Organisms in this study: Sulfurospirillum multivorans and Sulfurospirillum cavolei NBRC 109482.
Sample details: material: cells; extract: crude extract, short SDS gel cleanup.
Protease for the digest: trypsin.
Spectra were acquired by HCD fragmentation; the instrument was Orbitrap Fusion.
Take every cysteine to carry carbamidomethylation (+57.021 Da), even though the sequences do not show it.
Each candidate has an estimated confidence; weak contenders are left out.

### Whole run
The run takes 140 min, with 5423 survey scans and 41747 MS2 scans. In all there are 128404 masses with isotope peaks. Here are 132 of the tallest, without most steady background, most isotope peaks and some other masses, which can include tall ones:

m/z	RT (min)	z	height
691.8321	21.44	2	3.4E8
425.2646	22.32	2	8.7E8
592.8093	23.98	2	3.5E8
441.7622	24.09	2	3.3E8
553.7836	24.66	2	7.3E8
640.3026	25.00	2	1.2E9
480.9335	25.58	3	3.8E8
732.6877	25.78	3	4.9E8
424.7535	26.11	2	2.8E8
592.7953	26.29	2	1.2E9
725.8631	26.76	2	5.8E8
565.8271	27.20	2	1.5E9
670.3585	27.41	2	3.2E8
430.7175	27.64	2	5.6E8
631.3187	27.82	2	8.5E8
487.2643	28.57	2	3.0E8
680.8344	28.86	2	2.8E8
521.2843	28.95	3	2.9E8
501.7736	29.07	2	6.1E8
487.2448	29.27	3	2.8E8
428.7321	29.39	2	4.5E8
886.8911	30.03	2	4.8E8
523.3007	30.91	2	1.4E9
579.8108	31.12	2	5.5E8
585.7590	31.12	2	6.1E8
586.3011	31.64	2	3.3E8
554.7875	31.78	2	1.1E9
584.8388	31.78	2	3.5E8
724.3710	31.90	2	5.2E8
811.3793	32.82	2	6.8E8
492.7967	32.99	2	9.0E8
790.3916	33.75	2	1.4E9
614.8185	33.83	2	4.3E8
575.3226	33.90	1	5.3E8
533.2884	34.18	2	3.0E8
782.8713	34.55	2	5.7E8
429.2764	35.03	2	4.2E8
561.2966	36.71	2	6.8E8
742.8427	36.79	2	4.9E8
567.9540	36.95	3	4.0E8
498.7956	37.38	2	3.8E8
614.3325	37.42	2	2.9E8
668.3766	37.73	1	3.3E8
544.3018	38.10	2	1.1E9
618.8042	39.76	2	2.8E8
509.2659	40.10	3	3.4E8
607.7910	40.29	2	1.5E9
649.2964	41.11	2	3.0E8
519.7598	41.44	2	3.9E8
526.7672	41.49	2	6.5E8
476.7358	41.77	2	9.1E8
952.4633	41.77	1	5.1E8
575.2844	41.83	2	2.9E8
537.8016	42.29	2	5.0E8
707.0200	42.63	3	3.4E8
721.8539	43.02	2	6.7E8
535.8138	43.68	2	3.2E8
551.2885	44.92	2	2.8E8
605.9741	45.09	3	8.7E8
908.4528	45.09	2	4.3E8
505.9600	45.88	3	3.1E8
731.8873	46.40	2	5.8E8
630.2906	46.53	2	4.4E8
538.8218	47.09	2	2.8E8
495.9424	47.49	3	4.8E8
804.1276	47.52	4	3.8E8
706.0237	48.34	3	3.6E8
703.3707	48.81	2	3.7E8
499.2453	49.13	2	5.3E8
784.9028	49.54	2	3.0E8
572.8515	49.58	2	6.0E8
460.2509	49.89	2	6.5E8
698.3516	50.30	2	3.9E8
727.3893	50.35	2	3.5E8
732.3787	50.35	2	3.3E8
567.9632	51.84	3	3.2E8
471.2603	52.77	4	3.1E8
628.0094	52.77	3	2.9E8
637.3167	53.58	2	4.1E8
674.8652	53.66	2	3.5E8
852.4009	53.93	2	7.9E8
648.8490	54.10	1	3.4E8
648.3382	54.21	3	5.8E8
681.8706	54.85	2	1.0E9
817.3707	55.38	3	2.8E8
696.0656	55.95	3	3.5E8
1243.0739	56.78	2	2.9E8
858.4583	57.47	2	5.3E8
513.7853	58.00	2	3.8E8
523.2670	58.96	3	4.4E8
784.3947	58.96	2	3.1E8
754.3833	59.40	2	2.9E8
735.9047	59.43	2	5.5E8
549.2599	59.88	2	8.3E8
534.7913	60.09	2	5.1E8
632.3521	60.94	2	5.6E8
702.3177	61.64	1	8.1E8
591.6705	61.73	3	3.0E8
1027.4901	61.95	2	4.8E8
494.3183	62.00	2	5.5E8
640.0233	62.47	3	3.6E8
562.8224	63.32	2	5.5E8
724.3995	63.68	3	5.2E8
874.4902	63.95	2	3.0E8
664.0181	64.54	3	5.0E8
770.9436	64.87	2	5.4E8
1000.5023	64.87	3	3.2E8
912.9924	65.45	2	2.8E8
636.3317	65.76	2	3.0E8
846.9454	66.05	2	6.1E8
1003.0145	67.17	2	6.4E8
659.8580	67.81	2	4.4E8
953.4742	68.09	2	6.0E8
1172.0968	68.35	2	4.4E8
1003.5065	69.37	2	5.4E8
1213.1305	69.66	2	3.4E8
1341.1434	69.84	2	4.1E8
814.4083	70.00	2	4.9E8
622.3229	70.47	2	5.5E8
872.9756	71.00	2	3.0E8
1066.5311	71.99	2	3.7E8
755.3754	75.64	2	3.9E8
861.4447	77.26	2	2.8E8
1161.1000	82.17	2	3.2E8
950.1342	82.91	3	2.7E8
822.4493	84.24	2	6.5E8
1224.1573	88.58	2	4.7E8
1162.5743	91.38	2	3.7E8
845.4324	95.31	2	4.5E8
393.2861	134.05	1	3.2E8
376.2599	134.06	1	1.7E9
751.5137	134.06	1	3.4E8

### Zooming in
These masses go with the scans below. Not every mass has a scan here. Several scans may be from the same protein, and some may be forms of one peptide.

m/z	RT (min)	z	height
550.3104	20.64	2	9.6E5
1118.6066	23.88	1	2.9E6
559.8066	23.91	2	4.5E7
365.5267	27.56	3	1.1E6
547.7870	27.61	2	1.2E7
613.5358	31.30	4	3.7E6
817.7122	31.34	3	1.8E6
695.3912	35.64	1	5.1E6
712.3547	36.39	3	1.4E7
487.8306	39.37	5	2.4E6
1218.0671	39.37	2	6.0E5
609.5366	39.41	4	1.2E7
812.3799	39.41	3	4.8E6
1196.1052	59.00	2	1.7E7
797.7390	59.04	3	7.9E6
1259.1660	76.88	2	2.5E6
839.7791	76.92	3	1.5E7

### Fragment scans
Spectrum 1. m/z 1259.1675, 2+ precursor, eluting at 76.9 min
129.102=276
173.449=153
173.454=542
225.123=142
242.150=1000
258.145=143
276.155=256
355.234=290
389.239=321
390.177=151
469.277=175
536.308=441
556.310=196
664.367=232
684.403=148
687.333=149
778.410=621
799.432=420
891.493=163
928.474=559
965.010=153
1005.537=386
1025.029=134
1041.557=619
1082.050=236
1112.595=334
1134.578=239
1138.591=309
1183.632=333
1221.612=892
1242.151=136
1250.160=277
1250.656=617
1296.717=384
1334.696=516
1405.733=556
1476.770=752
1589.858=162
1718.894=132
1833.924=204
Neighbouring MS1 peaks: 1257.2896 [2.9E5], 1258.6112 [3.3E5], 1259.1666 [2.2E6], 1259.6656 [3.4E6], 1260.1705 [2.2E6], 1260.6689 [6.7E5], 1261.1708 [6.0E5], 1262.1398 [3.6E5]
Ranking:
- IQINSKDEIAALSENINQFIEK - firm
Protein: Methyl-accepting chemotaxis protein (SMUL_1608, A0AA86ANW8)
Fragment ions:
276.155 y2
389.239 y3
536.308 y4
664.367 y5
778.410 y6
891.493 y7
1005.537 y8
1134.578 y9
1221.612 y10
1334.696 y11
1405.733 y12
1476.770 y13
1589.858 y14
1718.894 y15
1833.924 y16
1025.029 y18^2
1082.050 y19^2
1138.591 y20^2
242.150 b2
355.234 b3
469.277 b4
556.310 b5
684.403 b6
799.432 b7
928.474 b8
1041.557 b9
1112.595 b10
1183.632 b11
1296.717 b12
129.102 y1-H2O
258.145 y2-H2O
225.123 b2-NH3
1250.160 precursor-H2O^2
1250.656 precursor-NH3^2
390.177 internal NQF

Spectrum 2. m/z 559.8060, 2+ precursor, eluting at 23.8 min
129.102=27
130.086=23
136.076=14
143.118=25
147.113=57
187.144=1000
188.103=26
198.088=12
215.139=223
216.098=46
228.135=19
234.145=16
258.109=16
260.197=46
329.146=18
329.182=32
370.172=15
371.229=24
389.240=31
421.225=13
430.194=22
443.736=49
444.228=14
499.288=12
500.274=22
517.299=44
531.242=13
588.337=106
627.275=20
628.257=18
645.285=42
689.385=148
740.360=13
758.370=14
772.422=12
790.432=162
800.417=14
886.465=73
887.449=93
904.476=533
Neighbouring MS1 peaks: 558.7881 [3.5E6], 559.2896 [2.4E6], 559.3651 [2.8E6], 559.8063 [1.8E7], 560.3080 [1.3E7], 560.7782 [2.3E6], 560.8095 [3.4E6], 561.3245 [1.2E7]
Ranking:
- TLNTTAQEIK - firm
Protein: Methyl-accepting chemotaxis protein (SMUL_1608, A0AA86ANW8)
Fragment ions:
147.113 y1
260.197 y2
389.240 y3
517.299 y4
588.337 y5
689.385 y6
790.432 y7
904.476 y8
215.139 b2
329.182 b3
129.102 y1-H2O
130.086 y1-NH3
371.229 y3-H2O
499.288 y4-H2O
500.274 y4-NH3
772.422 y7-H2O
886.465 y8-H2O
887.449 y8-NH3
443.736 y8-H2O^2
444.228 y8-NH3^2
187.144 a2
188.103 internal NT-CO
198.088 internal NT-H2O
216.098 internal NT
228.135 internal LN
258.109 internal QE
329.146 internal AQE
430.194 internal TAQE

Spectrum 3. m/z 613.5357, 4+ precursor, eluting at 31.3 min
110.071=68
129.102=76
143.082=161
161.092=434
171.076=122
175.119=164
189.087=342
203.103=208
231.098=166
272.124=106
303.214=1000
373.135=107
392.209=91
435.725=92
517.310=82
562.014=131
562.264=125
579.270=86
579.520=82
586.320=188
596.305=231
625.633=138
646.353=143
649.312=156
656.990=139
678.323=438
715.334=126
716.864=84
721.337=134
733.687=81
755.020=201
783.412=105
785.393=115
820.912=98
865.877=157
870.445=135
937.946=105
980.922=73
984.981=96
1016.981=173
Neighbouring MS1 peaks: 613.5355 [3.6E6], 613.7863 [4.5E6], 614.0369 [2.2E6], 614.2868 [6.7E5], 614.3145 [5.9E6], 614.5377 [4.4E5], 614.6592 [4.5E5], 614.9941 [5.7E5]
Ranking:
- TSTESASM[Oxidation]AHQFSSISHEVDKR - firm
Protein: Methyl-accepting chemotaxis protein (SMUL_1608, A0AA86ANW8)
Fragment ions:
175.119 y1
303.214 y2
517.310 y4
646.353 y5
783.412 y6
392.209 y6^2
870.445 y7
435.725 y7^2
716.864 y12^2
785.393 y13^2
820.912 y14^2
937.946 y16^2
625.633 y16^3
649.312 y17^3
1016.981 y18^2
678.323 y18^3
721.337 y19^3
755.020 y20^3
189.087 b2
984.981 y18-CH4SO^2
171.076 b2-H2O
272.124 b3-H2O
161.092 a2
203.103 internal TE-CO
231.098 internal TE
110.071 immonium H

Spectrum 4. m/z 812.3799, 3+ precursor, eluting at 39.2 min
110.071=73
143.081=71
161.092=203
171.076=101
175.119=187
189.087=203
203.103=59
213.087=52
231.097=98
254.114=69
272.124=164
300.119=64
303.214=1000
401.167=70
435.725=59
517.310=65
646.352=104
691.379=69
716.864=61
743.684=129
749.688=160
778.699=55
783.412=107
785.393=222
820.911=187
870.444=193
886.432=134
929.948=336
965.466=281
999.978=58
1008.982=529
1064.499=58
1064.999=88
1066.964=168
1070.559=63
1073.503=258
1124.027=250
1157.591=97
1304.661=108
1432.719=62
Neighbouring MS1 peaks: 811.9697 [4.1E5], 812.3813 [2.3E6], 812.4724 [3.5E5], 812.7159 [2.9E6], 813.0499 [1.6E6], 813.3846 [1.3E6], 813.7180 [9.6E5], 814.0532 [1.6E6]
Relative to scan 3, this peptide measures about 16.00 Da lighter. Shared peaks include scan 3's y4, y5, y6, y7, y7^2, y12^2, y13^2 and y14^2. Shifted by that mass, divided by the ion's charge: that scan's y16^2 to 929.948, y18^2 to 1008.982, y20^3 to 749.688.
Ranking:
- TSTESASMAHQFSSISHEVDKR - firm
Protein: Methyl-accepting chemotaxis protein (SMUL_1608, A0AA86ANW8)
Fragment ions:
175.119 y1
303.214 y2
517.310 y4
646.352 y5
783.412 y6
870.444 y7
435.725 y7^2
1070.559 y9
1157.591 y10
1304.661 y11
1432.719 y12
716.864 y12^2
785.393 y13^2
820.911 y14^2
886.432 y15^2
929.948 y16^2
965.466 y17^2
1008.982 y18^2
1073.503 y19^2
1124.027 y20^2
749.688 y20^3
778.699 y21^3
189.087 b2
1066.964 b20^2
999.978 y18-H2O^2
1064.499 y19-H2O^2
1064.999 y19-NH3^2
171.076 b2-H2O
272.124 b3-H2O
401.167 b4-H2O
161.092 a2
203.103 internal TE-CO
213.087 internal TE-H2O
231.097 internal TE
110.071 immonium H

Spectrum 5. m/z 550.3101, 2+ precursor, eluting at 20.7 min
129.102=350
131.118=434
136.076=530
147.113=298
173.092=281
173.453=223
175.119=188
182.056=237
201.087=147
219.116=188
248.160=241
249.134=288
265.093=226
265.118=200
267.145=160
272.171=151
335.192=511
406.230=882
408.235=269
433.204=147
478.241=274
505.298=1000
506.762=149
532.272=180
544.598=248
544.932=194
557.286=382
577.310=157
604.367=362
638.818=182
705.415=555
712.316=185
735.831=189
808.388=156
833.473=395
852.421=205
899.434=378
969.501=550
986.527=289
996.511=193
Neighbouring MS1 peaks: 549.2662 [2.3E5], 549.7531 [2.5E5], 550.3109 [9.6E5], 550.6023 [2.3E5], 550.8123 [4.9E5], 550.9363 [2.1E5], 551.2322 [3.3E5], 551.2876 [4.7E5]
Ranking:
- IH[Oxidation]QTVVASTK - good
Protein: Methyl-accepting chemotaxis protein (SMUL_1608, A0AA86ANW8)
Fragment ions:
147.113 y1
248.160 y2
335.192 y3
406.230 y4
505.298 y5
604.367 y6
705.415 y7
833.473 y8
986.527 y9
267.145 b2
129.102 y1-H2O
408.235 y8-H2O^2
969.501 y9-NH3
249.134 b2-H2O
478.241 b4-H2O
577.310 b5-H2O

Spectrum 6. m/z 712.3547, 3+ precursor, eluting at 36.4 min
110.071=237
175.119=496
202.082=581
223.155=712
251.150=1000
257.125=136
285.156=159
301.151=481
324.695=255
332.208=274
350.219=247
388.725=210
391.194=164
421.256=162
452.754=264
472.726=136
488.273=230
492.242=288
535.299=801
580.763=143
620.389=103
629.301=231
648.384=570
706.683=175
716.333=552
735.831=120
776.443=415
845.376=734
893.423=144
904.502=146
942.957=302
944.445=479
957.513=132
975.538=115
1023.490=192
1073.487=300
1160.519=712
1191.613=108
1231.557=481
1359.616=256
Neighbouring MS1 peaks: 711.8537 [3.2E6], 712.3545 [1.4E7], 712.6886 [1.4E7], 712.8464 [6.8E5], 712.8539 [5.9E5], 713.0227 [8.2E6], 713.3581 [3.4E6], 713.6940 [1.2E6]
Ranking:
- HLVANIQQASEVESHTSER - firm
Protein: Methyl-accepting chemotaxis protein (SMUL_1608, A0AA86ANW8)
Fragment ions:
175.119 y1
391.194 y3
492.242 y4
629.301 y5
716.333 y6
845.376 y7
944.445 y8
472.726 y8^2
1073.487 y9
1160.519 y10
580.763 y10^2
1231.557 y11
1359.616 y12
893.423 y16^2
942.957 y17^2
251.150 b2
350.219 b3
421.256 b4
535.299 b5
648.384 b6
324.695 b6^2
776.443 b7
388.725 b7^2
904.502 b8
452.754 b8^2
975.538 b9
488.273 b9^2
1191.613 b11
735.831 y13-NH3^2
332.208 b3-H2O
223.155 a2
620.389 a6
706.683 precursor-NH3^3
257.125 internal QQ
285.156 internal VAN
110.071 immonium H

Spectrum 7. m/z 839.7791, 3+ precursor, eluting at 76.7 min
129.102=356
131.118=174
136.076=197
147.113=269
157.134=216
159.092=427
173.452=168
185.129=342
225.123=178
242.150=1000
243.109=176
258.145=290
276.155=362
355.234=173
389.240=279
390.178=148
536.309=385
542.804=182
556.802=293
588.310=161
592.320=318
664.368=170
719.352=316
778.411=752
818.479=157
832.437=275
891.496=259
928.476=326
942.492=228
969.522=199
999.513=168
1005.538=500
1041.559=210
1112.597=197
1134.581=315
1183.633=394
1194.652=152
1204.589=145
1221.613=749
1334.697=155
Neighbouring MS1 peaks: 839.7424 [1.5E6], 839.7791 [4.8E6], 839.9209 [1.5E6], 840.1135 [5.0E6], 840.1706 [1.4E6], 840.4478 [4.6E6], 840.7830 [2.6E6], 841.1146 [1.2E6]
The same neutral mass as scan 1, at another charge and at about the same time. Recurring here: scan 1's y4, y5, y6, y7, y8, y9, y10 and y11.
Ranking:
- IQINSKDEIAALSENINQFIEK - firm
Protein: Methyl-accepting chemotaxis protein (SMUL_1608, A0AA86ANW8)
Fragment ions:
147.113 y1
276.155 y2
389.240 y3
536.309 y4
664.368 y5
778.411 y6
891.496 y7
1005.538 y8
1134.581 y9
1221.613 y10
1334.697 y11
242.150 b2
355.234 b3
928.476 b8
1041.559 b9
1112.597 b10
556.802 b10^2
1183.633 b11
592.320 b11^2
129.102 y1-H2O
258.145 y2-H2O
1204.589 y10-NH3
225.123 b2-NH3
157.134 internal IA-CO
185.129 internal IA
243.109 internal NQ
390.178 internal NQF

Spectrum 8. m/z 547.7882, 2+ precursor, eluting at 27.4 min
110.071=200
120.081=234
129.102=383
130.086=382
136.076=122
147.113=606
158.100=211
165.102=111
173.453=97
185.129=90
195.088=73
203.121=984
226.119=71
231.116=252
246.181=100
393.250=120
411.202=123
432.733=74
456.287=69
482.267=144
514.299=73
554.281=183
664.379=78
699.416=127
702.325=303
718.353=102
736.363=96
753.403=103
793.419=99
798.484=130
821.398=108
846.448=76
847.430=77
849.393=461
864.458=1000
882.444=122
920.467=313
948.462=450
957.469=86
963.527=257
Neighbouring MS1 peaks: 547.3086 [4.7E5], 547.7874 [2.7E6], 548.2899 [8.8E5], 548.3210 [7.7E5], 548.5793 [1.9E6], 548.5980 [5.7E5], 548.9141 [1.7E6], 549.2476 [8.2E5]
Ranking:
- MVAERDFVK - firm
Protein: Methyl-accepting chemotaxis protein (SMUL_1608, A0AA86ANW8)
Fragment ions:
147.113 y1
246.181 y2
393.250 y3
664.379 y5
793.419 y6
864.458 y7
432.733 y7^2
963.527 y8
482.267 y8^2
231.116 b2
702.325 b6
849.393 b7
948.462 b8
129.102 y1-H2O
130.086 y1-NH3
846.448 y7-H2O
847.430 y7-NH3
203.121 a2
821.398 a7
920.467 a8
120.081 immonium F

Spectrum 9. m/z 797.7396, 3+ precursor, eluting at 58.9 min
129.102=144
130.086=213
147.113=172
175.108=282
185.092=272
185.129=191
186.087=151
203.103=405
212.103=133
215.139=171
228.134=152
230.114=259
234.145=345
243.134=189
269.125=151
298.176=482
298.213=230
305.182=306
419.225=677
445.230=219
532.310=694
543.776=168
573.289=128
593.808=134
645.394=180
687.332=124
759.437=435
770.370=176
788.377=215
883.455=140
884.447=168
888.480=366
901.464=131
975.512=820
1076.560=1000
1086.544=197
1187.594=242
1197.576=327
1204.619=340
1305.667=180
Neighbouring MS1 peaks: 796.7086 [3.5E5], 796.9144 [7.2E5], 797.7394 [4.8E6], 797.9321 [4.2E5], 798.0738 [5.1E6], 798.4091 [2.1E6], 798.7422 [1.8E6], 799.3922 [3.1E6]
Ranking:
- TTLEQNTLNATQTSENILNASK - firm
Protein: Methyl-accepting chemotaxis protein (SMUL_1608, A0AA86ANW8)
Fragment ions:
147.113 y1
234.145 y2
305.182 y3
419.225 y4
532.310 y5
645.394 y6
759.437 y7
888.480 y8
975.512 y9
1076.560 y10
1204.619 y11
1305.667 y12
203.103 b2
445.230 b4
573.289 b5
687.332 b6
788.377 b7
901.464 b8
1086.544 b10
1187.594 b11
129.102 y1-H2O
130.086 y1-NH3
593.808 y11-H2O^2
185.092 b2-H2O
298.176 b3-H2O
770.370 b7-H2O
883.455 b8-H2O
175.108 a2
186.087 internal NA
212.103 internal TQ-H2O
215.139 internal TL
228.134 internal LN
230.114 internal TQ
243.134 internal LE

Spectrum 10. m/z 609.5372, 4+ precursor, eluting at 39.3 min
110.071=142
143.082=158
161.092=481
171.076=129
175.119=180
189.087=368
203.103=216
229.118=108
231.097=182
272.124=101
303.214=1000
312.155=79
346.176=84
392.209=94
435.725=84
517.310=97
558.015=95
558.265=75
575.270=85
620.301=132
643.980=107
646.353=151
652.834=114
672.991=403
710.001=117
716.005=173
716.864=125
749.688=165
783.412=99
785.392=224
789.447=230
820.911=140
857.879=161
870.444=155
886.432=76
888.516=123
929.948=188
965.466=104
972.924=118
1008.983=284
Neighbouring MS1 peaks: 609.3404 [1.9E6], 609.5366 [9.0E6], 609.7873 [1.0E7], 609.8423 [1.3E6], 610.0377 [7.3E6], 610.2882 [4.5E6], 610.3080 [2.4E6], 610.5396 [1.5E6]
The same neutral mass as scan 4, at another charge and at about the same time. Recurring here: scan 4's y12^2, y13^2, y14^2, y15^2, y16^2, y17^2, y18^2 and y20^3.
Ranking:
- TSTESASMAHQFSSISHEVDKR - firm
Protein: Methyl-accepting chemotaxis protein (SMUL_1608, A0AA86ANW8)
Fragment ions:
175.119 y1
303.214 y2
517.310 y4
646.353 y5
783.412 y6
392.209 y6^2
870.444 y7
435.725 y7^2
652.834 y11^2
716.864 y12^2
785.392 y13^2
820.911 y14^2
886.432 y15^2
929.948 y16^2
620.301 y16^3
965.466 y17^2
643.980 y17^3
1008.983 y18^2
672.991 y18^3
716.005 y19^3
749.688 y20^3
189.087 b2
171.076 b2-H2O
272.124 b3-H2O
161.092 a2
203.103 internal TE-CO
229.118 internal EV
231.097 internal TE
110.071 immonium H

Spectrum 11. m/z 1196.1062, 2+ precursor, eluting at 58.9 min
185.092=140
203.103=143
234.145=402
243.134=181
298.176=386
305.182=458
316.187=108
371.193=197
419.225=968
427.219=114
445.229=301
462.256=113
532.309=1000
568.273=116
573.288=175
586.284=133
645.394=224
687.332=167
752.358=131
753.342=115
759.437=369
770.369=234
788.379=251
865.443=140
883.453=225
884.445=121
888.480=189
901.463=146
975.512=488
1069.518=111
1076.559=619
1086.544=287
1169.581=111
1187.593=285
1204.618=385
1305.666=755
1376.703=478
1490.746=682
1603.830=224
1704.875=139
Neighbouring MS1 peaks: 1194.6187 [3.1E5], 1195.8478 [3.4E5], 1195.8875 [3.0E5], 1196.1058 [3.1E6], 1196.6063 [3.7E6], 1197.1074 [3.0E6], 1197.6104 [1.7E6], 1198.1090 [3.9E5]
Same neutral mass as scan 9, at another charge and at about the same time. Shared peaks include that scan's y5, y6, y7, y8, y9, y10, y11 and y12.
Ranking:
- TTLEQNTLNATQTSENILNASK - firm
Protein: Methyl-accepting chemotaxis protein (SMUL_1608, A0AA86ANW8)
Fragment ions:
234.145 y2
305.182 y3
419.225 y4
532.309 y5
645.394 y6
759.437 y7
888.480 y8
975.512 y9
1076.559 y10
1204.618 y11
1305.666 y12
1376.703 y13
1490.746 y14
1603.830 y15
1704.875 y16
203.103 b2
316.187 b3
445.229 b4
573.288 b5
687.332 b6
788.379 b7
901.463 b8
1086.544 b10
1187.593 b11
185.092 b2-H2O
298.176 b3-H2O
427.219 b4-H2O
770.369 b7-H2O
883.453 b8-H2O
884.445 b8-NH3
1069.518 b10-NH3
1169.581 b11-H2O
243.134 internal LE
371.193 internal LEQ

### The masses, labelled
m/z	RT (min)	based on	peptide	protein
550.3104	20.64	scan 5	IH[Oxidation]QTVVASTK	Methyl-accepting chemotaxis protein (A0AA86ANW8)
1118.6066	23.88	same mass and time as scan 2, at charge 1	TLNTTAQEIK	Methyl-accepting chemotaxis protein (A0AA86ANW8)
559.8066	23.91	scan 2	TLNTTAQEIK	Methyl-accepting chemotaxis protein (A0AA86ANW8)
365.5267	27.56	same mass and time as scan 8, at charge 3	MVAERDFVK	Methyl-accepting chemotaxis protein (A0AA86ANW8)
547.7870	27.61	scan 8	MVAERDFVK	Methyl-accepting chemotaxis protein (A0AA86ANW8)
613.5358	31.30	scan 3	TSTESASM[Oxidation]AHQFSSISHEVDKR	Methyl-accepting chemotaxis protein (A0AA86ANW8)
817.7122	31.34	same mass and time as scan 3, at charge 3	TSTESASM[Oxidation]AHQFSSISHEVDKR	Methyl-accepting chemotaxis protein (A0AA86ANW8)
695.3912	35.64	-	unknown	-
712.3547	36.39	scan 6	HLVANIQQASEVESHTSER	Methyl-accepting chemotaxis protein (A0AA86ANW8)
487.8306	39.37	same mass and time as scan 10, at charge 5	TSTESASMAHQFSSISHEVDKR	Methyl-accepting chemotaxis protein (A0AA86ANW8)
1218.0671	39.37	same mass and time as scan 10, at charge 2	TSTESASMAHQFSSISHEVDKR	Methyl-accepting chemotaxis protein (A0AA86ANW8)
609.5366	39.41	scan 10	TSTESASMAHQFSSISHEVDKR	Methyl-accepting chemotaxis protein (A0AA86ANW8)
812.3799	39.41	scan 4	TSTESASMAHQFSSISHEVDKR	Methyl-accepting chemotaxis protein (A0AA86ANW8)
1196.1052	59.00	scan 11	TTLEQNTLNATQTSENILNASK	Methyl-accepting chemotaxis protein (A0AA86ANW8)
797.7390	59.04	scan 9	TTLEQNTLNATQTSENILNASK	Methyl-accepting chemotaxis protein (A0AA86ANW8)
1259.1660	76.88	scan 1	IQINSKDEIAALSENINQFIEK	Methyl-accepting chemotaxis protein (A0AA86ANW8)
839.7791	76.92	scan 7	IQINSKDEIAALSENINQFIEK	Methyl-accepting chemotaxis protein (A0AA86ANW8)

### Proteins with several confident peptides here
- Scans 1, 2, 3, 4, 5, 6, 7, 8, 9, 10 and 11: 7 peptides of Methyl-accepting chemotaxis protein (SMUL_1608, A0AA86ANW8). These scans cover residues 89-151 and 162-212 of its 393 residues.